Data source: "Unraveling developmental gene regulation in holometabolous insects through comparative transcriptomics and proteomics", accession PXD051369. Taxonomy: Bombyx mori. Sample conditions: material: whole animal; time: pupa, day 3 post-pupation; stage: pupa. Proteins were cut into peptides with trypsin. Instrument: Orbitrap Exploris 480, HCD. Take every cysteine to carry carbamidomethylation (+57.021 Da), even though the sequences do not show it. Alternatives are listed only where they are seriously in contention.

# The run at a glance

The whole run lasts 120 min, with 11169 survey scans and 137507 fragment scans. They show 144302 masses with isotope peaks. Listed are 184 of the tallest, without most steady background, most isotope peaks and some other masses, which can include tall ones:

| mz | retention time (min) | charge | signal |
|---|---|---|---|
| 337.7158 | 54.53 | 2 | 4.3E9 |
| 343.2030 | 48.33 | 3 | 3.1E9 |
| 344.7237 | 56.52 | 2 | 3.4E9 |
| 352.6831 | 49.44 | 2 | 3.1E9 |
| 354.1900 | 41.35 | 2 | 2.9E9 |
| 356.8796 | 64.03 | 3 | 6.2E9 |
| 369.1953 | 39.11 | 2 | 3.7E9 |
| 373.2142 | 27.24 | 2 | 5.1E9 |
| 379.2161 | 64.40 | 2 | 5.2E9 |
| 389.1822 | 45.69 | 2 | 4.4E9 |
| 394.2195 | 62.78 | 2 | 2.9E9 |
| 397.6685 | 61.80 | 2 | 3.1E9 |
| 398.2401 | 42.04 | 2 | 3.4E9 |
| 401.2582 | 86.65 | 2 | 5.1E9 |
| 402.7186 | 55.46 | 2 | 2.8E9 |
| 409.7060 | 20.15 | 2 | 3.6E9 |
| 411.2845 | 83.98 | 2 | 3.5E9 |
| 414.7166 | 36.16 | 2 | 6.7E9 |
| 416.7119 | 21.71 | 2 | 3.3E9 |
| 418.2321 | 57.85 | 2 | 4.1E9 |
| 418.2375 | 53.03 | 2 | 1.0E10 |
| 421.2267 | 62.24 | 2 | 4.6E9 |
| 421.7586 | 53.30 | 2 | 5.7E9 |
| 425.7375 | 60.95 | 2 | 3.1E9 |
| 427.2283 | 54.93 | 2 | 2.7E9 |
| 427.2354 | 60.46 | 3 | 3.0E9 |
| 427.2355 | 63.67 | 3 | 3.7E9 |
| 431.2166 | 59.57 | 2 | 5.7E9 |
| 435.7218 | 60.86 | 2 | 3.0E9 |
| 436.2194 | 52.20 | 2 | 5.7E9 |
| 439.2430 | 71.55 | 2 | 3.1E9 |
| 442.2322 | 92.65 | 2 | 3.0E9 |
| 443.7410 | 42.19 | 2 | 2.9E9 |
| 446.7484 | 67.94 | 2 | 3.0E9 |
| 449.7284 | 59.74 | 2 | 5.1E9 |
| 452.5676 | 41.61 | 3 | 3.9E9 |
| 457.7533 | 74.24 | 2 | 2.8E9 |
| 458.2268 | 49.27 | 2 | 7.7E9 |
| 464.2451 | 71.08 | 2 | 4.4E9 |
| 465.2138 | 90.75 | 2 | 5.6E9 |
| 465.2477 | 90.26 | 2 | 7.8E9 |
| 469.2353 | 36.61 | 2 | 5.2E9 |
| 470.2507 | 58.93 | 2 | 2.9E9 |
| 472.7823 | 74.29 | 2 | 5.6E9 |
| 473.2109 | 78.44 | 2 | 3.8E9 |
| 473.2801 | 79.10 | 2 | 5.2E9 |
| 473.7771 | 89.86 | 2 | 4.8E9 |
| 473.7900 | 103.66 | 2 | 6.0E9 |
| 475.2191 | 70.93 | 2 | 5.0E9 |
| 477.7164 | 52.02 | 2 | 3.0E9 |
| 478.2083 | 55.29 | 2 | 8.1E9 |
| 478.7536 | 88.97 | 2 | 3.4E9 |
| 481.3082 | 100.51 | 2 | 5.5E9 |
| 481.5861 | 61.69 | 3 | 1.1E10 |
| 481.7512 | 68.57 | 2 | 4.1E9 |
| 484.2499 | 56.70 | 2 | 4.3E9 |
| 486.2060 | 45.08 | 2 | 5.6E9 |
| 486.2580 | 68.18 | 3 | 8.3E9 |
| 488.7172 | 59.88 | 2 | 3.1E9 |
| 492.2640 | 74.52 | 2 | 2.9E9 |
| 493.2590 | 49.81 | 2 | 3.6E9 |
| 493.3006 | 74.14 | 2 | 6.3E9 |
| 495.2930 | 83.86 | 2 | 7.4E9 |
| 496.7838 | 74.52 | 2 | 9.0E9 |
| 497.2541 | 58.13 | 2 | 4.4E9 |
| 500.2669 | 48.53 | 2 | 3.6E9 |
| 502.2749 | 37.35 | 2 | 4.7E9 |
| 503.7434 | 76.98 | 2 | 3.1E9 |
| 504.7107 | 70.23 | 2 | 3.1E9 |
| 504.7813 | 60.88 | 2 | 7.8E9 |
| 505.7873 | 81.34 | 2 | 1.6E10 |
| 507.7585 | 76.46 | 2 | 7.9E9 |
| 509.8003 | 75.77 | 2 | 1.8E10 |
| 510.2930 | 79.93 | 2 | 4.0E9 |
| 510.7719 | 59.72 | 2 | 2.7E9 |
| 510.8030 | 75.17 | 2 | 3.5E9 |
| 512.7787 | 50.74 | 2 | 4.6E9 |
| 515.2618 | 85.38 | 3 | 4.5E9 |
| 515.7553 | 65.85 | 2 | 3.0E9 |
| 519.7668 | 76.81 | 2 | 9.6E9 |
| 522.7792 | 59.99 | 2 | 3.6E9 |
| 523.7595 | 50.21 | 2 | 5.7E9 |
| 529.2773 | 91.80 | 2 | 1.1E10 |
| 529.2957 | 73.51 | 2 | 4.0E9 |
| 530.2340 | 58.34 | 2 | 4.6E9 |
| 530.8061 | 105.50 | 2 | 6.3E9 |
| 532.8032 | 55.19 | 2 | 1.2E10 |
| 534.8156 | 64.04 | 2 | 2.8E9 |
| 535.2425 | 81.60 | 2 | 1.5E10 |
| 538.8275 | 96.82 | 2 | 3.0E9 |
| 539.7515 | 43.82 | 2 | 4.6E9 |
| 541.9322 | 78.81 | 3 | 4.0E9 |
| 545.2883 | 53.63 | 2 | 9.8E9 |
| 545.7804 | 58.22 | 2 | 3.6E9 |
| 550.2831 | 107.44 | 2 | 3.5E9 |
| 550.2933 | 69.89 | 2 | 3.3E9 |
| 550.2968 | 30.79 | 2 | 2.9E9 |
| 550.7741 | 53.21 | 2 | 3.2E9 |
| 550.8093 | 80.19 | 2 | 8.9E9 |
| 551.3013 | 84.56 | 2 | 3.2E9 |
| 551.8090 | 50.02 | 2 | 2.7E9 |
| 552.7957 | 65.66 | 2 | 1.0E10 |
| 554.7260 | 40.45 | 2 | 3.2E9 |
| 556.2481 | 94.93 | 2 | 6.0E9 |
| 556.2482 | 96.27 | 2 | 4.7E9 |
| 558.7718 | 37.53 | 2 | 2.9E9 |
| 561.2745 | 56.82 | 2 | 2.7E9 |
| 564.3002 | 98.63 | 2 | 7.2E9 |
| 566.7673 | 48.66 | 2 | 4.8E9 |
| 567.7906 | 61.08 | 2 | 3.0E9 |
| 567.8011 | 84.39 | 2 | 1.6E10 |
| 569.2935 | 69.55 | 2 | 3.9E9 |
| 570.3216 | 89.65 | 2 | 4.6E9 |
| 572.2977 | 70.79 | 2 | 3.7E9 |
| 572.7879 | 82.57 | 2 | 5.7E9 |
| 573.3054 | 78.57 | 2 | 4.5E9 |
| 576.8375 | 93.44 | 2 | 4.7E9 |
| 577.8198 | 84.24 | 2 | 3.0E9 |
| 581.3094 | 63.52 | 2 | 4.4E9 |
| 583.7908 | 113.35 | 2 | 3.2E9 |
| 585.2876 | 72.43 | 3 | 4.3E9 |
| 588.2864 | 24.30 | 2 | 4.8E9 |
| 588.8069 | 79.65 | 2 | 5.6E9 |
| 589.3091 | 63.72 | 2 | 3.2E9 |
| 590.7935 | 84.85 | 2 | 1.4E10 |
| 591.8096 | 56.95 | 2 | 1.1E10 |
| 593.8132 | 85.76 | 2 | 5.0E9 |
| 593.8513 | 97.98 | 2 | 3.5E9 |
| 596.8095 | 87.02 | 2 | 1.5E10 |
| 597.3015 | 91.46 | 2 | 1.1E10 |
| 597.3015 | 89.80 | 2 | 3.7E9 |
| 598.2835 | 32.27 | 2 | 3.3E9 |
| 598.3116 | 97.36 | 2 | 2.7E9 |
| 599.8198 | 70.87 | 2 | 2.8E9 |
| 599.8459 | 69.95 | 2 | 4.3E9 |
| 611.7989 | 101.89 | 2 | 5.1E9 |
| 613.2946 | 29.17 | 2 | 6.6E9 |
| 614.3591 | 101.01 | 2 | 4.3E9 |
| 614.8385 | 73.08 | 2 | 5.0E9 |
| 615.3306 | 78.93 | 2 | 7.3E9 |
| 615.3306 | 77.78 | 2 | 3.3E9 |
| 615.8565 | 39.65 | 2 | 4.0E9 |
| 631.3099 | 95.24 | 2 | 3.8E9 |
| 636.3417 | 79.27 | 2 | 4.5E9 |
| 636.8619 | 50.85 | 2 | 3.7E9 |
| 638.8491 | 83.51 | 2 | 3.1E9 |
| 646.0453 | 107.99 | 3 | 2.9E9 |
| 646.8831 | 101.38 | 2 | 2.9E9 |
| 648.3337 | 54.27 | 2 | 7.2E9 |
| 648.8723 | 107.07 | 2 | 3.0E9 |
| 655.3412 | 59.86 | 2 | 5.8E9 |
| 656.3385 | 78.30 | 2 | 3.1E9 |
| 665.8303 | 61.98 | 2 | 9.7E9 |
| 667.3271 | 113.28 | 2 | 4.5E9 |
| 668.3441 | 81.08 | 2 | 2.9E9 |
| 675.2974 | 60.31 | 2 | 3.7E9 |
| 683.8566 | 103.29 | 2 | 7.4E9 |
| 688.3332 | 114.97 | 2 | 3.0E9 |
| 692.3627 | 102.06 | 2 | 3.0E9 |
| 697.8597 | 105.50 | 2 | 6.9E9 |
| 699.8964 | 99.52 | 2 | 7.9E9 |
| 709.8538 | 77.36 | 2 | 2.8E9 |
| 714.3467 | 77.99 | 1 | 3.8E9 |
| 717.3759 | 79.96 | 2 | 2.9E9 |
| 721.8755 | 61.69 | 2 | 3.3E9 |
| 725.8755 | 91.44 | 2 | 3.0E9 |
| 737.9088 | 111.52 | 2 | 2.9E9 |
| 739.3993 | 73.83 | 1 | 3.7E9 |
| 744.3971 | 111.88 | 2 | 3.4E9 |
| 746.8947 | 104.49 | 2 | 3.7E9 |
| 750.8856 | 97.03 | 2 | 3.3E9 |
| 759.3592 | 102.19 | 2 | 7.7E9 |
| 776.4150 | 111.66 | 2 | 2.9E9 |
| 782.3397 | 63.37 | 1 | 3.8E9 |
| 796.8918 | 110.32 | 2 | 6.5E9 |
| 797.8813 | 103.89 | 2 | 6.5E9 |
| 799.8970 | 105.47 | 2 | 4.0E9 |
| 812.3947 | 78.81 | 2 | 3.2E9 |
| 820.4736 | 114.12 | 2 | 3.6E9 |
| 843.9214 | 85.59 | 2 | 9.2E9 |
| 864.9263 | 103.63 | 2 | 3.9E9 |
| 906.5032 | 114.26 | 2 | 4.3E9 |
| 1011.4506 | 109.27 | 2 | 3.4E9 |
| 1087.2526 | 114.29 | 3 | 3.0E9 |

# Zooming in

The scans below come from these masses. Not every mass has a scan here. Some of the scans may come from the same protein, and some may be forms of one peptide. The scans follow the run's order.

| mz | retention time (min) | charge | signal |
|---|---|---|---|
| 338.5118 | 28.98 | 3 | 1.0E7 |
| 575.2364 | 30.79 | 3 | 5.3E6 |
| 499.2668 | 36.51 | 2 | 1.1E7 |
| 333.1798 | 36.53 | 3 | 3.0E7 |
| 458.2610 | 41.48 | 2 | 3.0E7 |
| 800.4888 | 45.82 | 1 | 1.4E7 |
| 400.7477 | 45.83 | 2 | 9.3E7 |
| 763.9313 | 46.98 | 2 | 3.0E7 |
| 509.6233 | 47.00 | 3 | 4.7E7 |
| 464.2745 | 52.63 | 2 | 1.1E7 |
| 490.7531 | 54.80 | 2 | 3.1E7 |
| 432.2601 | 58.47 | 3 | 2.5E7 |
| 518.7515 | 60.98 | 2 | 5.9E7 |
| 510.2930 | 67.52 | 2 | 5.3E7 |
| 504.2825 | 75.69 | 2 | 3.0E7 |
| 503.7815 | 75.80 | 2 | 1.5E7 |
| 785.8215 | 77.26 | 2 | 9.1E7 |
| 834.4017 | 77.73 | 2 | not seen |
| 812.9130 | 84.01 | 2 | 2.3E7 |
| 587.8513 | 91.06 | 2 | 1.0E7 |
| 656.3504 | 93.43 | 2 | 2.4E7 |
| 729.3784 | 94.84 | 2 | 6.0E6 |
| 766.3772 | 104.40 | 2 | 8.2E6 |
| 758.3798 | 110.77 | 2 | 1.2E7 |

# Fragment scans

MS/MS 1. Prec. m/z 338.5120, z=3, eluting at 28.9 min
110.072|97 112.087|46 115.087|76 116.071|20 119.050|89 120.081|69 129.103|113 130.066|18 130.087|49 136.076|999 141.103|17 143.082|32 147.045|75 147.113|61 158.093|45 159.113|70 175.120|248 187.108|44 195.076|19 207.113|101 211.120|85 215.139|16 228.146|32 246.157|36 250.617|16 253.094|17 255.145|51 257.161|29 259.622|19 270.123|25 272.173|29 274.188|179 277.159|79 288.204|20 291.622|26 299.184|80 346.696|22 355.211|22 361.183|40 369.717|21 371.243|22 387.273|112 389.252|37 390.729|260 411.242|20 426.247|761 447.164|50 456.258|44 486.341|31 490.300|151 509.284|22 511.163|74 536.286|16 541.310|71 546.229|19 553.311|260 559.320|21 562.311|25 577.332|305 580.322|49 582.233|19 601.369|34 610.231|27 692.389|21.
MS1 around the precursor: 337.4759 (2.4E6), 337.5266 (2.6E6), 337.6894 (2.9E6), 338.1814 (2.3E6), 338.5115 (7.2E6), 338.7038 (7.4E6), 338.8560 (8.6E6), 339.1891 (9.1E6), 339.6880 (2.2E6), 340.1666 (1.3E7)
Annotation: 175.120 [y(1)], 274.188 [y(2)], 387.273 [y(3)], 110.072 [Imm-H], 511.163 [b(4)-17], 112.087 [Imm-R-17], 158.093 [y(1)-17], 601.369 [y(5)], 486.341 [y(4)], 257.161 [y(2)-17], 610.231 [b(5)-17], 369.717 [y(6)^2]
Best match: QM[Oxidation]HDVIVR
Estimated probability: 99%
Protein: Sepiapterin reductase (Spr, C0STP8)

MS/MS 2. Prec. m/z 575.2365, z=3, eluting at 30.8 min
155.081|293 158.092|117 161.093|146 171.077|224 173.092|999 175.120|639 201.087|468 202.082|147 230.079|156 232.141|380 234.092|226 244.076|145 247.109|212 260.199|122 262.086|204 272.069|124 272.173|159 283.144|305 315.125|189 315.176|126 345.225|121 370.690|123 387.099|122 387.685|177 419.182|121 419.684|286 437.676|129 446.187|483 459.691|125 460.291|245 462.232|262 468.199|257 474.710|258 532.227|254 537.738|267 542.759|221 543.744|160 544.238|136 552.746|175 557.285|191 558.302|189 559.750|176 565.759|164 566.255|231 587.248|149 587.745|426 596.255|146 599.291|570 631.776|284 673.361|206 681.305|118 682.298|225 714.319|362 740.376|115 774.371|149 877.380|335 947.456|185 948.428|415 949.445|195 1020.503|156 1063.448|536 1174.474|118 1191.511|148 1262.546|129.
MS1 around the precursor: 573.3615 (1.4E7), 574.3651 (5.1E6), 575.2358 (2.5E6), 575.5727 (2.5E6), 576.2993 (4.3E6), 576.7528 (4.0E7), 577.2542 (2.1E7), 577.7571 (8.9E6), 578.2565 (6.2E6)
Annotation: 173.092 [a(2)], 175.120 [y(1)], 599.291 [y(5)], 1063.448 [y(9)], 201.087 [b(2)], 587.745 [y(10)-17^2], 948.428 [y(8)], 232.141 [y(2)], 714.319 [y(6)], 877.380 [y(7)], 631.776 [y(11)^2], 462.232 [y(4)], 474.710 [y(8)^2], 532.227 [y(9)^2], 234.092 [CT-28 internal], 682.298 [y(12)^2], 262.086 [CT internal], 587.248 [y(10)-18^2], 1191.511 [y(10)], 596.255 [y(10)^2], 244.076 [CT-18 internal], 1262.546 [y(11)], 1174.474 [y(10)-17], 158.092 [y(1)-17]
Best match: AECTAQDAYDHTEGR
Estimated probability: 99%
Protein: Malic enzyme (A0A8R2LVZ3)

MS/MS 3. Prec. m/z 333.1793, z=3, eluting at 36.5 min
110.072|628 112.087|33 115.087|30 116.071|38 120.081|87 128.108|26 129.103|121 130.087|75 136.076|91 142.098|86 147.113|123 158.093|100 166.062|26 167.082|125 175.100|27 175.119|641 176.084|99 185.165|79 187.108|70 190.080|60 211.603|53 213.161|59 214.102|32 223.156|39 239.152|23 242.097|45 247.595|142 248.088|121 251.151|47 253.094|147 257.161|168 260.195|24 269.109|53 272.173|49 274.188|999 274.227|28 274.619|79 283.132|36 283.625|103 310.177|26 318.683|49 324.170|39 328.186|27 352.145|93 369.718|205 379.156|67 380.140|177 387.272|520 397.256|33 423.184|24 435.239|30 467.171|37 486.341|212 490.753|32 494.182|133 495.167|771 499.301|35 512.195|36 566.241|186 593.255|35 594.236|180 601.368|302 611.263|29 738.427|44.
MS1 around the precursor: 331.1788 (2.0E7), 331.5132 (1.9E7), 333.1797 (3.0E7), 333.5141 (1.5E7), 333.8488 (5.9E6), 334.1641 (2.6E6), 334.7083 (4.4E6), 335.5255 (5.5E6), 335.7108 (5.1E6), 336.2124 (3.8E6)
Compared with scan 1, this peptide measures about 16.00 Da lighter. Recurring here: scan 1's y(1), y(2), y(3), y(4), y(5) and y(6)^2.
Annotation: 274.188 [y(2)], 495.167 [b(4)-17], 175.119 [y(1)], 110.072 [Imm-H], 387.272 [y(3)], 601.368 [y(5)], 486.341 [y(4)], 369.718 [y(6)^2], 594.236 [b(5)-17], 380.140 [b(3)-17], 257.161 [y(2)-17], 253.094 [HD internal], 247.595 [b(4)-18^2], 494.182 [b(4)-18], 248.088 [b(4)-17^2], 158.093 [y(1)-17], 185.165 [VI-28 internal], 379.156 [b(3)-18], 190.080 [b(3)-18^2], 213.161 [VI internal], 269.109 [MH internal], 242.097 [b(2)-18], 738.427 [y(6)], 512.195 [b(4)], 593.255 [b(5)-18], 112.087 [Imm-R-17], 435.239 [y(7)^2], 611.263 [b(5)], 328.186 [DVI internal]
Best match: QMHDVIVR
Estimated probability: 99%
Protein: Sepiapterin reductase (Spr, C0STP8)

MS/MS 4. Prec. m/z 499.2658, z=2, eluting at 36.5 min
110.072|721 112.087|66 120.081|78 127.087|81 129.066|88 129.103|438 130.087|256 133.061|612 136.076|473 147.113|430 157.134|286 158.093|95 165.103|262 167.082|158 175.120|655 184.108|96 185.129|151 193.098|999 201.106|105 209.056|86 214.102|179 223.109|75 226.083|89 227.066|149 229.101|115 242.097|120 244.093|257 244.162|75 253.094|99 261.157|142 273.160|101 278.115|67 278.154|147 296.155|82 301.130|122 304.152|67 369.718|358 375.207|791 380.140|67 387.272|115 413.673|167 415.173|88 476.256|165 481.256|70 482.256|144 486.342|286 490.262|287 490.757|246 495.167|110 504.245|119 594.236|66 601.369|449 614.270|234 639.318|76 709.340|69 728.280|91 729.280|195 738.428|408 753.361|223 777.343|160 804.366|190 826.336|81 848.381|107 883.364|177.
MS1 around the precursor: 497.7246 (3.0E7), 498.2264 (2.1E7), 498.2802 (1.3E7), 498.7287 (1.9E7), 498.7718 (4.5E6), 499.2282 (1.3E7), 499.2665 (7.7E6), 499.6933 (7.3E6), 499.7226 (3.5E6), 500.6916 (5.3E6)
The same neutral mass as scan 3, in a different charge state and at about the same time. Shared peaks include that scan's y(1), y(3), y(4), y(5), y(6) and y(6)^2.
Annotation: 110.072 [Imm-H], 175.120 [y(1)], 601.369 [y(5)], 738.428 [y(6)], 369.718 [y(6)^2], 490.262 [parent-18^2], 486.342 [y(4)], 490.757 [parent-17^2], 242.097 [b(2)-18], 387.272 [y(3)], 495.167 [b(4)-17], 158.093 [y(1)-17], 380.140 [b(3)-17], 112.087 [Imm-R-17], 594.236 [b(5)-17]
Best match: QMHDVIVR
Estimated probability: 99%
Protein: Sepiapterin reductase (Spr, C0STP8)

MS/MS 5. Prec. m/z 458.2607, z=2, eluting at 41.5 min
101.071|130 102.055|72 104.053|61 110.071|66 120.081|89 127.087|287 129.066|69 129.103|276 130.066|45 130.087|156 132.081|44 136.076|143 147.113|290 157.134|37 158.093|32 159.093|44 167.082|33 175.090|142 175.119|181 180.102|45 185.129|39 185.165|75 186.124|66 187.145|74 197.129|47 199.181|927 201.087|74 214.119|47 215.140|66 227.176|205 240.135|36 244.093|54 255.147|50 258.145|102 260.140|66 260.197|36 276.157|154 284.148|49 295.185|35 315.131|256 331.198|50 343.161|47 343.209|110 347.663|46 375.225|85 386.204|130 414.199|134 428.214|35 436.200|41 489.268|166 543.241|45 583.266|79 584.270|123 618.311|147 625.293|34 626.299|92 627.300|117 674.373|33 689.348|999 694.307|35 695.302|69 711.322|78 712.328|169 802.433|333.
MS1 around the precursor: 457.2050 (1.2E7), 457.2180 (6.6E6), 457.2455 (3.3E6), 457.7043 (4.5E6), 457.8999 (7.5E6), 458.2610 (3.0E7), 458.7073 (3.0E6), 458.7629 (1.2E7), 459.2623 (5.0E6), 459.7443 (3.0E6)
Annotation: 689.348 [y(6)], 199.181 [a(2)], 802.433 [y(7)], 147.113 [y(1)], 129.103 [y(1)-18], 315.131 [AEN internal], 227.176 [b(2)], 489.268 [y(4)], 130.087 [y(1)-17], 276.157 [y(2)], 618.311 [y(5)], 414.199 [AENV internal], 258.145 [y(2)-18], 375.225 [y(3)], 201.087 [AE internal], 102.055 [Imm-E], 186.124 [NV-28 internal], 244.093 [EN internal], 343.161 [ENV internal], 214.119 [NV internal], 185.129 [LA internal], 157.134 [LA-28 internal], 428.214 [LAEN internal]
Best match: LLAENVEK
Estimated probability: 99%
Protein: Malic enzyme (A0A8R2LVZ3)

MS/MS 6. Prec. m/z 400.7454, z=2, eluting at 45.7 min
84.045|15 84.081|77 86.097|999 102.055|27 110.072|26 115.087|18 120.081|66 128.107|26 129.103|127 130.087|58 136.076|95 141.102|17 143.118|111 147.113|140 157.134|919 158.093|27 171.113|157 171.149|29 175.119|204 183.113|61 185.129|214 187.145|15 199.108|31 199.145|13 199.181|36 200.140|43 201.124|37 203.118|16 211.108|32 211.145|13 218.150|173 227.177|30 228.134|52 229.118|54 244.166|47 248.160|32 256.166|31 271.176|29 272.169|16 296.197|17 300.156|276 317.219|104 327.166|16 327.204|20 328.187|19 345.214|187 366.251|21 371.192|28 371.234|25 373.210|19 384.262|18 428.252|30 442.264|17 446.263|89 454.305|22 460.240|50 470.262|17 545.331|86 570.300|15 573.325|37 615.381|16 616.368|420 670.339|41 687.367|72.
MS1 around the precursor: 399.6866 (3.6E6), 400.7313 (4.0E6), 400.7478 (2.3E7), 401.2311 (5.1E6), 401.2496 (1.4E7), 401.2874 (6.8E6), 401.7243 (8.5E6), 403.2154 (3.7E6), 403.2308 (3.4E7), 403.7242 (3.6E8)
Annotation: 86.097 [Imm-L/I], 157.134 [a(2)], 616.368 [y(6)], 300.156 [AVE internal], 185.129 [b(2)], 218.150 [y(2)], 171.113 [AV internal], 147.113 [y(1)], 129.103 [y(1)-18], 143.118 [AV-28 internal], 317.219 [y(3)], 446.263 [y(4)], 545.331 [y(5)], 84.081 [Imm-K-17], 130.087 [y(1)-17], 229.118 [VE internal], 200.140 [y(2)-18], 201.124 [y(2)-17], 211.108 [VE-18 internal], 256.166 [b(3)], 428.252 [y(4)-18], 102.055 [Imm-E], 328.187 [VEV internal], 84.045 [Imm-E-18]
Best match: AIAVEVAK
Estimated probability: 90%
Protein: Sepiapterin reductase (Spr, C0STP8)

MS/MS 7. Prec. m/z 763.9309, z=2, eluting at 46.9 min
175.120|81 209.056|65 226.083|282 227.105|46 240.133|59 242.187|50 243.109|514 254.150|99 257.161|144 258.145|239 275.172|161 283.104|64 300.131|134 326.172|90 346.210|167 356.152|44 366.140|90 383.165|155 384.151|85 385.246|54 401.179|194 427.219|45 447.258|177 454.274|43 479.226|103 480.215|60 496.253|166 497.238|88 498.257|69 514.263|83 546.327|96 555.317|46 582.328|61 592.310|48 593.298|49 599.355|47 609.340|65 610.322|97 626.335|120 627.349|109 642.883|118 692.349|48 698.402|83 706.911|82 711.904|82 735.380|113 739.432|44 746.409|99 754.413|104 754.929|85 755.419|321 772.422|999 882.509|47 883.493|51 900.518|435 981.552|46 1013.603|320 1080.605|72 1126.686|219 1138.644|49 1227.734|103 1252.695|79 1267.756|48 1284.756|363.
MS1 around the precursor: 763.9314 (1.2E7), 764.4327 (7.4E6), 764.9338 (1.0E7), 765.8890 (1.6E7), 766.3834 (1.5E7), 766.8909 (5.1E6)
Annotation: 772.422 [y(7)], 243.109 [b(2)], 900.518 [y(8)], 1284.756 [y(12)], 755.419 [parent-17^2], 1013.603 [y(9)], 226.083 [b(2)-17], 258.145 [y(2)-17], 1126.686 [y(10)], 401.179 [b(4)], 447.258 [y(4)], 346.210 [y(3)], 496.253 [b(5)-18], 275.172 [y(2)], 383.165 [b(4)-18], 257.161 [y(2)-18], 300.131 [b(3)], 642.883 [y(12)^2], 627.349 [b(6)], 754.413 [y(7)-18], 1227.734 [y(11)], 610.322 [b(6)-17], 546.327 [y(5)], 326.172 [PEV internal], 497.238 [b(5)-17], 754.929 [parent-18^2], 384.151 [b(4)-17], 514.263 [b(5)], 698.402 [y(13)-17^2], 706.911 [y(13)^2], 1252.695 [b(12)], 1080.605 [b(10)], 498.257 [PEVTA internal], 609.340 [b(6)-18], 283.104 [b(3)-17], 582.328 [b(11)-18^2], 385.246 [GTLL internal], 883.493 [y(8)-17], 242.187 [LK internal], 599.355 [a(6)], 882.509 [y(8)-18], 227.105 [PE internal], 427.219 [PEVT internal]
Best match: NQGTLLKPEVTAQK
Estimated probability: 99%
Protein: Sepiapterin reductase (Spr, C0STP8)

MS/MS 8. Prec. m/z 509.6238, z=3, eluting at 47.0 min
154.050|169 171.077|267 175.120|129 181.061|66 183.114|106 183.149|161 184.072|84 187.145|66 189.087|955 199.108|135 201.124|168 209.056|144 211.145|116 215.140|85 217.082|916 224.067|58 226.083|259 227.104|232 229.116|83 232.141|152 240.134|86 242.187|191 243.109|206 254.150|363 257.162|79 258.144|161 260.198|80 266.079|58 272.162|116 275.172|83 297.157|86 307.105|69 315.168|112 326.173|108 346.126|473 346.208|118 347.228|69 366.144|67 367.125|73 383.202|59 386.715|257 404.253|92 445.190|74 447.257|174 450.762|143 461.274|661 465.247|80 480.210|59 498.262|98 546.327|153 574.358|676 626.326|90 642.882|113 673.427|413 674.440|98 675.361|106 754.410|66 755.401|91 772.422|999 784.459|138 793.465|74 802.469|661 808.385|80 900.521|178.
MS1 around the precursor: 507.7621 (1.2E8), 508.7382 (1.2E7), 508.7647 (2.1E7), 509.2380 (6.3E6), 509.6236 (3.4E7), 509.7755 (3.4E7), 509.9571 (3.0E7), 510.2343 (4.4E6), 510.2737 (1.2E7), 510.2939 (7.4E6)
The same neutral mass as scan 7, at another charge and at about the same time. Shared peaks include scan 7's b(2), y(2), y(3), y(4), y(5), y(7), y(8) and y(12)^2.
Annotation: 772.422 [y(7)], 254.150 [GTL-18 internal], 226.083 [b(2)-17], 386.715 [y(7)^2], 243.109 [b(2)], 900.521 [y(8)], 447.257 [y(4)], 258.144 [y(2)-17], 546.327 [y(5)], 450.762 [y(8)^2], 346.208 [y(3)], 272.162 [GTL internal], 642.882 [y(12)^2], 326.173 [PEV internal], 755.401 [y(7)-17], 275.172 [y(2)], 257.162 [y(2)-18], 754.410 [y(7)-18]
Best match: NQGTLLKPEVTAQK
Estimated probability: 99%
Protein: Sepiapterin reductase (Spr, C0STP8)
Probable co-eluting peptide: SEEVIGGSIK (2+, m/z 509.78): 217.082 [b(2)], 260.198 [y(2)], 346.126 [b(3)], 347.228 [y(3)], 404.253 [y(4)], 461.274 [y(5)], 574.358 [y(6)], 673.427 [y(7)], 802.469 [y(8)]

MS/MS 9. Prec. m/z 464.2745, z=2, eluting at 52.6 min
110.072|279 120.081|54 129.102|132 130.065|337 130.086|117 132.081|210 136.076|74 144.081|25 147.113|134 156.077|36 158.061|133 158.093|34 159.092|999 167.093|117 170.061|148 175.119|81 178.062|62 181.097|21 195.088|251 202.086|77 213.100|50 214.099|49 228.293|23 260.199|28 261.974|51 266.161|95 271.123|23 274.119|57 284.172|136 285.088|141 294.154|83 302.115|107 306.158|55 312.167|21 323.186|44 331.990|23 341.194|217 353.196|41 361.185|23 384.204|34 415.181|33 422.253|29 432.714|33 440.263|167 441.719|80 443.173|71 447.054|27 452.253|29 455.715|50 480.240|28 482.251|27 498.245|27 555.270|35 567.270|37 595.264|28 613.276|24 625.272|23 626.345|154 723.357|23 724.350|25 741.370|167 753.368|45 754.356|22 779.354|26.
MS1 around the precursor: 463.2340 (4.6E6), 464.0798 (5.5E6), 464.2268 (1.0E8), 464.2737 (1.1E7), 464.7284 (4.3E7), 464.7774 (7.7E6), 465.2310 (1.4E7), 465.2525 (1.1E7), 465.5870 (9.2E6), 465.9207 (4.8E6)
Annotation: 110.072 [Imm-H], 195.088 [b(2)], 147.113 [y(1)], 129.102 [y(1)-18], 130.086 [y(1)-17], 167.093 [a(2)], 266.161 [a(3)], 294.154 [b(3)], 120.081 [Imm-F], 555.270 [b(5)], 384.204 [HVF internal], 260.199 [y(2)], 498.245 [HVFN internal], 361.185 [VFN internal]
Best match: GHVFNIIK
Estimated probability: 98%
Protein: Malic enzyme (A0A8R2LVZ3)
Probable co-eluting peptide: WDWVGHK (2+, m/z 464.23): 284.172 [y(2)], 302.115 [b(2)], 341.194 [y(3)], 440.263 [y(4)], 626.345 [y(5)], 741.370 [y(6)]

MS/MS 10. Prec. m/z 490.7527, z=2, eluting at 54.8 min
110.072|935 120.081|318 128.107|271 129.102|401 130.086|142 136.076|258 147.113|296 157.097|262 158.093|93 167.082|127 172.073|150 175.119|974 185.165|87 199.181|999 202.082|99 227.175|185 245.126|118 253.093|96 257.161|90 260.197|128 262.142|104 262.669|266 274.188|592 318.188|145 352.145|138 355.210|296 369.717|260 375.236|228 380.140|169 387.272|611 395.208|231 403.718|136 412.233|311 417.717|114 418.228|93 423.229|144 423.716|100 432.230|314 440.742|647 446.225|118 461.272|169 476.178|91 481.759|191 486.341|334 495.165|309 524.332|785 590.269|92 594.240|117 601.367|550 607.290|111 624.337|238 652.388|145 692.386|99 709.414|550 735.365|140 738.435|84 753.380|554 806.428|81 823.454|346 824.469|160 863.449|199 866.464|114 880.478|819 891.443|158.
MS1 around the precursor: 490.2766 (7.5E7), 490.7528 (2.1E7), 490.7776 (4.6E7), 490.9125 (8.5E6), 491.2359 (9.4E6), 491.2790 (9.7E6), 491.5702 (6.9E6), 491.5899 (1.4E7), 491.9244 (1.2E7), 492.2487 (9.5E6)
Relative to scan 3, the neutral mass is about 17.03 Da lighter. Shared peaks include scan 3's y(1), y(2), y(3), y(4), y(5), y(6) and y(6)^2. Moved by the same mass: that scan's b(4) to 495.165, b(5) to 594.240.
Annotation: 175.119 [y(1)], 110.072 [Imm-H], 387.272 [y(3)], 274.188 [y(2)], 601.367 [y(5)], 486.341 [y(4)], 495.165 [b(4)], 369.717 [y(6)^2], 380.140 [b(3)], 352.145 [a(3)], 594.240 [b(5)], 158.093 [y(1)-17], 257.161 [y(2)-17], 738.435 [y(6)]
Best match: [Gln->pyro-Glu]-QMHDVIVR
Estimated probability: 99%
Protein: Sepiapterin reductase (Spr, C0STP8)

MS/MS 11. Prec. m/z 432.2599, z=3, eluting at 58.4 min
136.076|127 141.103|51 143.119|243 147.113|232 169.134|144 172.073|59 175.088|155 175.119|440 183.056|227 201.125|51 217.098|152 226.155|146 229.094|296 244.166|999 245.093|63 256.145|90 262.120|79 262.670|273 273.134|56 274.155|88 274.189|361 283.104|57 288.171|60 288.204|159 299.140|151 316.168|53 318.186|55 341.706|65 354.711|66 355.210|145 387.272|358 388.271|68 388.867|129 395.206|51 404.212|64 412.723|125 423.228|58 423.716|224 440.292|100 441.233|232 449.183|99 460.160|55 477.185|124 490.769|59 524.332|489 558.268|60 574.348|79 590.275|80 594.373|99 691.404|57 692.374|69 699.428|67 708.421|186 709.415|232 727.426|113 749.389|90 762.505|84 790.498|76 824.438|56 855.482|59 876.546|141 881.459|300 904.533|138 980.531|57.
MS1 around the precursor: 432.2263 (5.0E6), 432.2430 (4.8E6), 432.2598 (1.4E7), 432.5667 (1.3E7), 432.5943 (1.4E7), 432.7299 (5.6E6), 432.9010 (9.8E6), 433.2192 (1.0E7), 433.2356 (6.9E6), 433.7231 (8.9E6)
Annotation: 244.166 [y(2)], 147.113 [y(1)], 709.415 [b(6)-18], 226.155 [y(2)-18], 355.210 [b(6)-18^2], 727.426 [b(6)], 440.292 [y(4)], 574.348 [y(10)^2], 262.120 [b(2)], 699.428 [a(6)], 245.093 [b(2)-17], 855.482 [b(7)]
Best match: FNVRPIQPVPK
Estimated probability: 99%
Protein: Malic enzyme (A0A8R2LVZ3)

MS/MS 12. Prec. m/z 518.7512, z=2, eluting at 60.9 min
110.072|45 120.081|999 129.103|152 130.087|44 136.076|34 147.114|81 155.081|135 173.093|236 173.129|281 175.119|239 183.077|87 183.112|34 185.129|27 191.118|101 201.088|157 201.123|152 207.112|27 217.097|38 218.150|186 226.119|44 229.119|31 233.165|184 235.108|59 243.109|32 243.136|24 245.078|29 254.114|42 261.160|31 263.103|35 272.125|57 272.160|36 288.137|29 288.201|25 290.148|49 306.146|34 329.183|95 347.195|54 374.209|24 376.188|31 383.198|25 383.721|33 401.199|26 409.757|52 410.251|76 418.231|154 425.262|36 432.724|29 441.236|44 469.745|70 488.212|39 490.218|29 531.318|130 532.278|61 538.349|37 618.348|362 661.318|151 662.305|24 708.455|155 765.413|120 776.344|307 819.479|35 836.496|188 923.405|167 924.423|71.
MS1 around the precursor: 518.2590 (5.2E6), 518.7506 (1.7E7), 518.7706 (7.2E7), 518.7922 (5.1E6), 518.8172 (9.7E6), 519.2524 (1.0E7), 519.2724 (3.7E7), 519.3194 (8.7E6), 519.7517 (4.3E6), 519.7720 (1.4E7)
Annotation: 120.081 [Imm-F], 776.344 [y(6)], 175.119 [y(1)], 233.165 [a(2)], 923.405 [y(7)], 661.318 [y(5)], 532.278 [y(4)], 290.148 [y(2)], 261.160 [b(2)], 376.188 [b(3)]
Best match: IFDEIEDR
Estimated probability: 99%
Protein: Sepiapterin reductase (Spr, C0STP8)
Probable co-eluting peptide: EAAFSLAEAK (2+, m/z 518.77): 147.114 [y(1)], 201.088 [b(2)], 218.150 [y(2)], 272.125 [b(3)], 347.195 [y(3)], 418.231 [y(4)], 531.318 [y(5)], 618.348 [y(6)], 765.413 [y(7)]

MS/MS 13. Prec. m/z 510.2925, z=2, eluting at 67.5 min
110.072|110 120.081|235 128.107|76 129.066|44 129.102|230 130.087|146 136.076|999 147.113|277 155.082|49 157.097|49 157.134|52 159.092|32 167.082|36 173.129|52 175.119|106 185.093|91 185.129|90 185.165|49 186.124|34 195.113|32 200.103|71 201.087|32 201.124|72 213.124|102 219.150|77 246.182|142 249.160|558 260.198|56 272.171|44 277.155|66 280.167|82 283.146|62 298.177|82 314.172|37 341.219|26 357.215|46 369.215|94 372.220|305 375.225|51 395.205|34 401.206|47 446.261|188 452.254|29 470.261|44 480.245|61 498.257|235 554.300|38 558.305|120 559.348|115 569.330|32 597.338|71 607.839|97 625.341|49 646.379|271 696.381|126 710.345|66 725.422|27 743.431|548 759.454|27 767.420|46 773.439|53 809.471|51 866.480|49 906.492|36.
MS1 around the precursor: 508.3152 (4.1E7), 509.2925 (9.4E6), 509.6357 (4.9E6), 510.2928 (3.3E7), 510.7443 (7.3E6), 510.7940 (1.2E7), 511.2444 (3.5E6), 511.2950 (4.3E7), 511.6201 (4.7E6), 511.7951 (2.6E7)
Annotation: 136.076 [Imm-Y], 249.160 [a(2)], 743.431 [y(7)], 372.220 [y(7)^2], 147.113 [y(1)], 646.379 [y(6)], 498.257 [PSLAE internal], 129.102 [y(1)-18], 446.261 [y(4)], 130.087 [y(1)-17], 246.182 [y(2)], 559.348 [y(5)], 369.215 [PSLA internal], 185.093 [PS internal], 185.129 [LA internal], 298.177 [PSL internal], 280.167 [PSL-18 internal], 201.124 [SL internal], 277.155 [b(2)], 173.129 [SL-28 internal], 157.134 [LA-28 internal], 375.225 [y(3)], 157.097 [PS-28 internal], 401.206 [SLAE internal], 357.215 [y(3)-18], 314.172 [LAE internal], 167.082 [PS-18 internal], 906.492 [y(8)], 201.087 [AE internal], 725.422 [y(7)-18]
Best match: IYPSLAEVK
Estimated probability: 99%
Protein: Malic enzyme (A0A8R2LVZ3)

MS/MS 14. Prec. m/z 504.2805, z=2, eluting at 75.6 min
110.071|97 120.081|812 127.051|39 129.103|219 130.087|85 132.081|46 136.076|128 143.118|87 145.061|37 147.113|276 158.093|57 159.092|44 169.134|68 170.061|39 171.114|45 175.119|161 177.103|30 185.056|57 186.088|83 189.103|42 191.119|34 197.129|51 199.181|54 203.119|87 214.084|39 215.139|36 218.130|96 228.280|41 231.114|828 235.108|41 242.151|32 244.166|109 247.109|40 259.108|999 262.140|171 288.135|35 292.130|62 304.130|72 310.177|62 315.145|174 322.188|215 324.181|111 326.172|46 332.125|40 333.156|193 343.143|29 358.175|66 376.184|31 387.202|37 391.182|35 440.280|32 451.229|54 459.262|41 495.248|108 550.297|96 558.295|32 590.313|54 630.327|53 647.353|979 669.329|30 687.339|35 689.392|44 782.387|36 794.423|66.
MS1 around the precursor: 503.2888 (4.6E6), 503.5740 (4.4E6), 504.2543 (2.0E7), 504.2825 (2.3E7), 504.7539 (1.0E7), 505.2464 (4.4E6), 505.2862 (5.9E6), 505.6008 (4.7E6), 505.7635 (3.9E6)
Annotation: 120.081 [Imm-F], 147.113 [y(1)], 129.103 [y(1)-18], 262.140 [y(2)], 143.118 [a(2)], 130.087 [y(1)-17], 358.175 [y(3)-18], 590.313 [y(5)], 171.114 [b(2)], 689.392 [y(6)], 376.184 [y(3)]
Best match: GLFVTINDK at M+1
Estimated probability: 80%
Other possibilities: none of these (20%)
Protein: Malic enzyme (A0A8R2LVZ3), if the peptide is right

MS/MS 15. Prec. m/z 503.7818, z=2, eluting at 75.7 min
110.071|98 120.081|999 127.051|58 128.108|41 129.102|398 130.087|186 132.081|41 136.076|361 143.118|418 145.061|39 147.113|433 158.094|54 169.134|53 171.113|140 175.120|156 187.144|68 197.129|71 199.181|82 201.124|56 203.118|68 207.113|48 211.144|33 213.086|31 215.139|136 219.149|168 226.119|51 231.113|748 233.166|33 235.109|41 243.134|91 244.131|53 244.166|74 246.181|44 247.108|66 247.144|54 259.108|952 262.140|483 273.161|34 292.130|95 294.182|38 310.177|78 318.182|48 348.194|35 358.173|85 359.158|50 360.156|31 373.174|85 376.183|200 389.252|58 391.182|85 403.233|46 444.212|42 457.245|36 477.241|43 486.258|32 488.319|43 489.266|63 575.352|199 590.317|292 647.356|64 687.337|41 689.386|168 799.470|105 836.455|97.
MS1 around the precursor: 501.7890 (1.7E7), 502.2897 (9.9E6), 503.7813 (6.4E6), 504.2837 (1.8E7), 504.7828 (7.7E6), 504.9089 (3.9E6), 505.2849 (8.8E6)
Annotation: 120.081 [Imm-F], 262.140 [y(2)], 147.113 [y(1)], 143.118 [a(2)], 129.102 [y(1)-18], 590.317 [y(5)], 376.183 [y(3)], 130.087 [y(1)-17], 219.149 [FV-28 internal], 689.386 [y(6)], 171.113 [b(2)], 215.139 [TI internal], 836.455 [y(7)], 358.173 [y(3)-18], 197.129 [TI-18 internal], 187.144 [TI-28 internal], 489.266 [y(4)], 201.124 [VT internal], 247.144 [FV internal], 244.131 [y(2)-18], 359.158 [y(3)-17], 318.182 [b(3)], 444.212 [TIND internal], 348.194 [FVT internal]
Best match: GLFVTINDK
Estimated probability: 99%
Protein: Malic enzyme (A0A8R2LVZ3)

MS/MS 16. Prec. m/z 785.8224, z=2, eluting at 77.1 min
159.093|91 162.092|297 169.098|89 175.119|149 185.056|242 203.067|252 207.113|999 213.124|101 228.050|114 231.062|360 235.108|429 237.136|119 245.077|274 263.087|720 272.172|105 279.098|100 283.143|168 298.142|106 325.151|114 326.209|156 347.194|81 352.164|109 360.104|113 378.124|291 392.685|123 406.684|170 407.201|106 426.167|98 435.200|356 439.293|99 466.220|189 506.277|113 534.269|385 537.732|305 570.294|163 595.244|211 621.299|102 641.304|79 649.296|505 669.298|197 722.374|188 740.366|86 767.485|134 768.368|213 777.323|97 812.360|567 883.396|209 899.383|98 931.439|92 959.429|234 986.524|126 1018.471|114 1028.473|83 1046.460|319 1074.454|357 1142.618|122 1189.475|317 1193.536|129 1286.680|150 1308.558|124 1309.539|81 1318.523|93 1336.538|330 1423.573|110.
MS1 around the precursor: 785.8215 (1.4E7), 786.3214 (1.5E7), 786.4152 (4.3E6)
Annotation: 207.113 [a(2)], 263.087 [y(2)], 649.296 [PAEHVD internal], 235.108 [b(2)], 534.269 [PAEHV internal], 435.200 [PAEH internal], 1336.538 [y(11)], 1046.460 [b(9)], 245.077 [y(2)-18], 768.368 [b(7)], 883.396 [b(8)], 669.298 [b(6)], 1193.536 [b(10)], 1308.558 [b(11)], 1018.471 [a(9)], 360.104 [y(3)-18], 1423.573 [b(12)], 352.164 [HVD internal], 298.142 [PAE internal], 426.167 [DYF internal], 1318.523 [y(11)-18], 641.304 [a(6)]
Best match: FSPAEHVDYFDDE
Estimated probability: 99%
Protein: Sepiapterin reductase (Spr, C0STP8)

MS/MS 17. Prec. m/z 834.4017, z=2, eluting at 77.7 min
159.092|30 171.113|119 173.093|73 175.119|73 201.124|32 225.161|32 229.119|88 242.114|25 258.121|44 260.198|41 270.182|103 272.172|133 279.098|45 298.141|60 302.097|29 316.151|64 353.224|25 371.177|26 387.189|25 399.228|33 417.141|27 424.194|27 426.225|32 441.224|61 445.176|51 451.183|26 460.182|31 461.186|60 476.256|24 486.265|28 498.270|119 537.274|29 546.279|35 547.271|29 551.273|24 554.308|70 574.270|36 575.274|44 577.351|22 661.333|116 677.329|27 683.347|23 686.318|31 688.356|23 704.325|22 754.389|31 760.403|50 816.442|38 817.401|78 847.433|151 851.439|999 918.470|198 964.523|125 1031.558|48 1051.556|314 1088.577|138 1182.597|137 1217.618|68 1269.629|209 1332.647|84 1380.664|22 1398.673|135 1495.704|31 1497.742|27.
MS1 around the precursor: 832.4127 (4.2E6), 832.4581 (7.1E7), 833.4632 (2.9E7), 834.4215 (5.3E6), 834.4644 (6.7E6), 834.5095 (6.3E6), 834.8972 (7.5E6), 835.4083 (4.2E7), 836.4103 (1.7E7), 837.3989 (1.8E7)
Annotation: 918.470 [y(8)], 847.433 [y(7)], 1088.577 [y(10)], 272.172 [y(2)], 498.270 [y(4)], 661.333 [y(5)], 1332.647 [y(12)], 173.093 [b(2)], 175.119 [y(1)], 1217.618 [y(11)], 760.403 [y(6)], 1031.558 [y(9)], 1495.704 [y(13)], 302.097 [DEG internal], 451.183 [b(4)]
Best match: TAYDEGLASVYPEPR
Estimated probability: 99%
Protein: Malic enzyme (A0A8R2LVZ3)
Probable co-eluting peptide: GIVESMSIPAEIHER (2+, m/z 834.43): 171.113 [b(2)], 270.182 [b(3)], 399.228 [b(4)], 441.224 [y(3)], 554.308 [y(4)], 683.347 [y(5)], 704.325 [b(7)], 754.389 [y(6)], 851.439 [y(7)], 964.523 [y(8)], 1051.556 [y(9)], 1182.597 [y(10)], 1269.629 [y(11)], 1398.673 [y(12)], 1497.742 [y(13)]

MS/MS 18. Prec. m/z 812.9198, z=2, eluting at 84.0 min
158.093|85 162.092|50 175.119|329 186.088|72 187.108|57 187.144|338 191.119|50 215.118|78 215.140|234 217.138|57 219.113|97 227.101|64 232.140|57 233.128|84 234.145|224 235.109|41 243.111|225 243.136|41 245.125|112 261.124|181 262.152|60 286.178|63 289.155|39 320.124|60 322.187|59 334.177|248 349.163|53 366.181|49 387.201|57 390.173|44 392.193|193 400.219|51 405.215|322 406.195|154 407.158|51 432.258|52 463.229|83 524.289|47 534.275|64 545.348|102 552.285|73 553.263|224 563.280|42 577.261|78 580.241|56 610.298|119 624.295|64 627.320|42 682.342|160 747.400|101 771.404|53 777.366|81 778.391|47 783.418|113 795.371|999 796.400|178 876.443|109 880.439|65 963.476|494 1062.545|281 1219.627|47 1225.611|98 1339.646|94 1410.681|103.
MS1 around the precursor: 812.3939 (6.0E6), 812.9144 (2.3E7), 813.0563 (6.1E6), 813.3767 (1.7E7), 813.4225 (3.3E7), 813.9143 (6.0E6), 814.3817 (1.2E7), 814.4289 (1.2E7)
Annotation: 963.476 [y(9)], 187.144 [a(2)], 175.119 [y(1)], 1062.545 [y(10)], 215.140 [b(2)], 876.443 [y(8)], 1410.681 [y(13)], 545.348 [y(5)], 747.400 [y(7)], 1225.611 [y(11)], 1339.646 [y(12)], 158.093 [y(1)-17], 215.118 [y(2)-17], 286.178 [b(3)], 232.140 [y(2)], 432.258 [y(4)], 400.219 [b(4)], 563.280 [b(5)]
Best match: TLANYVSESDLSIGR
Estimated probability: 90%
Protein: Malic enzyme (A0A8R2LVZ3)
Probable co-eluting peptide: LEYPELPTPPPEDK (2+, m/z 812.91): 243.136 [b(2)], 406.195 [b(3)], 682.342 [y(6)], 880.439 [y(8)], 1219.627 [y(11)]

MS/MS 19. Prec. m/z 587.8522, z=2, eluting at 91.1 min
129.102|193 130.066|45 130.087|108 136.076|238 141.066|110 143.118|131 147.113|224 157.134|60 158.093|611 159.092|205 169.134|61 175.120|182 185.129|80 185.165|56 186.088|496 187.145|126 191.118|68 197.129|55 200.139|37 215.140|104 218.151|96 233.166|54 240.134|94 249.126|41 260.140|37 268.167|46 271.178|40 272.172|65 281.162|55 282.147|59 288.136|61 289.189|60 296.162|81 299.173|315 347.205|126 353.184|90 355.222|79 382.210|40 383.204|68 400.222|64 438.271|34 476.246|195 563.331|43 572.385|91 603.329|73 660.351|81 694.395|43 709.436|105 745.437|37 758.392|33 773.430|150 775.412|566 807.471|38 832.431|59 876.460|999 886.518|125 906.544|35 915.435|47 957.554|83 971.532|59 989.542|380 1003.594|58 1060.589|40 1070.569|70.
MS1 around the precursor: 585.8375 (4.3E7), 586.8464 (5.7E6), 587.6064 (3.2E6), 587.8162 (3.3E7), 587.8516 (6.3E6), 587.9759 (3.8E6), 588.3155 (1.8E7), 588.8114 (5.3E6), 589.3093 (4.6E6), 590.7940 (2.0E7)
Annotation: 147.113 [y(1)], 129.102 [y(1)-18], 773.430 [b(8)], 886.518 [b(9)], 130.087 [y(1)-17], 709.436 [y(7)], 218.151 [y(2)], 572.385 [y(6)], 353.184 [b(4)], 957.554 [b(10)], 296.162 [b(3)], 660.351 [b(7)], 355.222 [y(7)^2], 603.329 [b(6)], 289.189 [y(3)], 268.167 [a(3)], 271.178 [y(3)-18], 200.139 [y(2)-18], 745.437 [a(8)]
Best match: [Gln->pyro-Glu]-QALGIHGLLAAK
Estimated probability: 99%
Protein: Malic enzyme (A0A8R2LVZ3)

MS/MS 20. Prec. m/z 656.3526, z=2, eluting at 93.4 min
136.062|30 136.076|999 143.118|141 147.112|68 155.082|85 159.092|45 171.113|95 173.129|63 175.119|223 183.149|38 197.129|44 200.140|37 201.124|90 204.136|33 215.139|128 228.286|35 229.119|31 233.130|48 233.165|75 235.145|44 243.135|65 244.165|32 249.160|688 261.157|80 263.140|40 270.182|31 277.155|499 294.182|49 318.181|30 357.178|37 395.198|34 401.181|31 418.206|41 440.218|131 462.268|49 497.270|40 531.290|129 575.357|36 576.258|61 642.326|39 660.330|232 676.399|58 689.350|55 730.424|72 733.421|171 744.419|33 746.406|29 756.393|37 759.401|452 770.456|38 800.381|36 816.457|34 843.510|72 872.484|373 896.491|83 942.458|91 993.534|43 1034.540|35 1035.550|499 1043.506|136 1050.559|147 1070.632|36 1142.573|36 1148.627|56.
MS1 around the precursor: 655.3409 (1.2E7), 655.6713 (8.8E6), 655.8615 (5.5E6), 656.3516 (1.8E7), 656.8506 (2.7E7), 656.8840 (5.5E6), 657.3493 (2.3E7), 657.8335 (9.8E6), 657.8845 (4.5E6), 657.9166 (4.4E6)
Annotation: 136.076 [Imm-Y], 249.160 [a(2)], 277.155 [b(2)], 1035.550 [y(8)], 759.401 [y(6)], 872.484 [y(7)], 660.330 [y(5)], 175.119 [y(1)], 440.218 [b(3)], 531.290 [y(4)], 215.139 [EL-28 internal], 201.124 [VE-28 internal], 243.135 [EL internal], 1148.627 [y(9)], 418.206 [y(3)], 642.326 [y(5)-18], 357.178 [LQD internal], 229.119 [VE internal], 401.181 [y(3)-17]
Best match: YLYLVELQDR
Estimated probability: 99%
Protein: Malic enzyme (A0A8R2LVZ3)

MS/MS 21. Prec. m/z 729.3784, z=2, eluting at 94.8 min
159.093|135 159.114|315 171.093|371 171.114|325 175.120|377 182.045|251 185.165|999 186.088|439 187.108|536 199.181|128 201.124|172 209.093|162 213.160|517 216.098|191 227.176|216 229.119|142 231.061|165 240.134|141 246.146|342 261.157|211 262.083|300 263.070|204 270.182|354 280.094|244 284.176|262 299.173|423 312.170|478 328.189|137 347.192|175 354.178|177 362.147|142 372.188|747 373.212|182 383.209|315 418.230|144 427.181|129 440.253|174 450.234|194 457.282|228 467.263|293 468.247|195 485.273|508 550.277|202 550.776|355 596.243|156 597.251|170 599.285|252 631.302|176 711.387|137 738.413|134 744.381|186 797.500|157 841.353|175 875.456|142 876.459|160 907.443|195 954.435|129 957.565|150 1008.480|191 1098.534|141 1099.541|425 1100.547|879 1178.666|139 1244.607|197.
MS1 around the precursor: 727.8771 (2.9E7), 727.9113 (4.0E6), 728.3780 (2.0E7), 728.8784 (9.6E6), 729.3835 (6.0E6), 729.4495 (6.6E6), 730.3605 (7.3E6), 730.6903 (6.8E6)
Annotation: nothing assigned
Best match: none found

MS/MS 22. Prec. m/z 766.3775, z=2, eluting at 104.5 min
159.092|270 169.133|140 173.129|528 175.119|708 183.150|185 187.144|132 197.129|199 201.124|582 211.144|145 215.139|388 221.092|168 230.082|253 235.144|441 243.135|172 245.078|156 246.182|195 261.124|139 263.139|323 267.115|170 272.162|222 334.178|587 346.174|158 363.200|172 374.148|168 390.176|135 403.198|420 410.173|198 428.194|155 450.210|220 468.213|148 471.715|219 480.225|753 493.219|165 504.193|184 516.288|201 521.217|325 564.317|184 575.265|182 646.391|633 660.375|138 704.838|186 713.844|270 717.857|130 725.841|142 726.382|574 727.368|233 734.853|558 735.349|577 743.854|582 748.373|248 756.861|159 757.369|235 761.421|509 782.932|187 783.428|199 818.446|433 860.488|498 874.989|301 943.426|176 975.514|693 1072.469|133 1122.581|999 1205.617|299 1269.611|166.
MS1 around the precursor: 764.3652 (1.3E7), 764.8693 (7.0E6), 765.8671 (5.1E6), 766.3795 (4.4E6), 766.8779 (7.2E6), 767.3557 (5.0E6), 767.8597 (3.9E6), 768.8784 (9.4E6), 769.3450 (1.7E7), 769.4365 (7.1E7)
Annotation: 1122.581 [y(10)], 175.119 [y(1)], 975.514 [y(9)], 646.391 [y(6)], 761.421 [y(7)], 860.488 [y(8)], 235.144 [a(2)], 263.139 [b(2)], 1205.617 [y(11)-64], 757.369 [parent-18^2], 410.173 [b(3)], 363.200 [y(3)], 1269.611 [y(11)], 346.174 [y(3)-17]
Best match: VYM[Oxidation]FDVDGLLSTR
Estimated probability: 99%
Protein: Malic enzyme (A0A8R2LVZ3)

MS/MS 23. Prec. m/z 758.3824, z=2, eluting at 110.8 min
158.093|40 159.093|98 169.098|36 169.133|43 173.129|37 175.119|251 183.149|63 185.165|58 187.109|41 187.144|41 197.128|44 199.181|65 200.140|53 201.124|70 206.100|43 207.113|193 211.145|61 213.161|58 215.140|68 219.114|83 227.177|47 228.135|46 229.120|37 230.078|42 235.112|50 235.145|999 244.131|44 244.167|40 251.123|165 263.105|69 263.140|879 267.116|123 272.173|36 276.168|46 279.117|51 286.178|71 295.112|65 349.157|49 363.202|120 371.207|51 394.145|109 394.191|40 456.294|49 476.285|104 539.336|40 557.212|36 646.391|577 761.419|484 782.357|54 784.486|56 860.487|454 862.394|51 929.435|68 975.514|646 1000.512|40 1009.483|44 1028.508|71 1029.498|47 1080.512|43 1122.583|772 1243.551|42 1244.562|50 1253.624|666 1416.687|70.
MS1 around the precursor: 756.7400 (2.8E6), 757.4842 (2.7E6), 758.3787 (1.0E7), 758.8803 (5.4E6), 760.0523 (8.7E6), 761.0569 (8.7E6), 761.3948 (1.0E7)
Against scan 22, this peptide measures about 15.99 Da lighter. Recurring here: scan 22's b(2), y(1), y(3), y(6), y(7), y(8), y(9) and y(10). Shifted by that mass: scan 22's y(11) to 1253.624.
Annotation: 235.145 [a(2)], 263.140 [b(2)], 1122.583 [y(10)], 1253.624 [y(11)], 975.514 [y(9)], 646.391 [y(6)], 761.419 [y(7)], 860.487 [y(8)], 175.119 [y(1)], 251.123 [MF-28 internal], 267.116 [YM-28 internal], 363.202 [y(3)], 394.145 [MFD internal], 476.285 [y(4)], 201.124 [LS internal], 1416.687 [y(12)], 263.105 [FD internal], 199.181 [LL-28 internal], 295.112 [YM internal], 279.117 [MF internal], 227.177 [LL internal], 276.168 [y(2)], 158.093 [y(1)-17], 173.129 [LS-28 internal], 557.212 [YMFD internal]
Best match: VYMFDVDGLLSTR
Estimated probability: 99%
Protein: Malic enzyme (A0A8R2LVZ3)

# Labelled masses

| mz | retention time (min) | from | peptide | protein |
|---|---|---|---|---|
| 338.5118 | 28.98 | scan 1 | QM[Oxidation]HDVIVR | Spr |
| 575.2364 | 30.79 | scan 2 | AECTAQDAYDHTEGR | Malic enzyme (A0A8R2LVZ3) |
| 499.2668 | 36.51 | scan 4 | QMHDVIVR | Spr |
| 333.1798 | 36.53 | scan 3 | QMHDVIVR | Spr |
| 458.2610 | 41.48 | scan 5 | LLAENVEK | Malic enzyme (A0A8R2LVZ3) |
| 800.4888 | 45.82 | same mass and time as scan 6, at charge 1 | AIAVEVAK | Spr |
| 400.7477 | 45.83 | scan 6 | AIAVEVAK | Spr |
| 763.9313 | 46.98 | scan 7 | NQGTLLKPEVTAQK | Spr |
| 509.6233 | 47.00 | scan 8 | NQGTLLKPEVTAQK | Spr |
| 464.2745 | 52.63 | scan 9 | GHVFNIIK | Malic enzyme (A0A8R2LVZ3) |
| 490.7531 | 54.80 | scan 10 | [Gln->pyro-Glu]-QMHDVIVR | Spr |
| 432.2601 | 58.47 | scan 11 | FNVRPIQPVPK | Malic enzyme (A0A8R2LVZ3) |
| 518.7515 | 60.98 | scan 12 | IFDEIEDR | Spr |
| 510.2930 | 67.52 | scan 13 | IYPSLAEVK | Malic enzyme (A0A8R2LVZ3) |
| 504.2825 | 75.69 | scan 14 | GLFVTINDK at M+1 (uncertain) | Malic enzyme (A0A8R2LVZ3), if the peptide is right |
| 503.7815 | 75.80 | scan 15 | GLFVTINDK | Malic enzyme (A0A8R2LVZ3) |
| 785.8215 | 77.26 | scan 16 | FSPAEHVDYFDDE | Spr |
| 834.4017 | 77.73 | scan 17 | TAYDEGLASVYPEPR | Malic enzyme (A0A8R2LVZ3) |
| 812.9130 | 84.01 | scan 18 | TLANYVSESDLSIGR | Malic enzyme (A0A8R2LVZ3) |
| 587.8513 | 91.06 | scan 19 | [Gln->pyro-Glu]-QALGIHGLLAAK | Malic enzyme (A0A8R2LVZ3) |
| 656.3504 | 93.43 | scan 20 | YLYLVELQDR | Malic enzyme (A0A8R2LVZ3) |
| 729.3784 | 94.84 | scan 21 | no label | - |
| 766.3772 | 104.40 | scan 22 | VYM[Oxidation]FDVDGLLSTR | Malic enzyme (A0A8R2LVZ3) |
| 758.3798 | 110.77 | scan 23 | VYMFDVDGLLSTR | Malic enzyme (A0A8R2LVZ3) |

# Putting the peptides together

- Scans 1, 3, 4, 6, 7, 8, 10, 12 and 16: 5 peptides of Sepiapterin reductase (Spr, C0STP8). These scans cover residues 27-34, 80-87, 155-162, 240-253 and 263-275 of its 275 residues.
- Scans 2, 5, 9, 11, 13, 15, 17, 18, 19, 20, 22 and 23: 11 peptides of Malic enzyme (A0A8R2LVZ3). These scans cover residues 78-89, 114-123, 131-138, 164-180, 373-385, 456-470, 526-549, 562-576 and 607-617 of its 619 residues. Scan 14 may belong here too.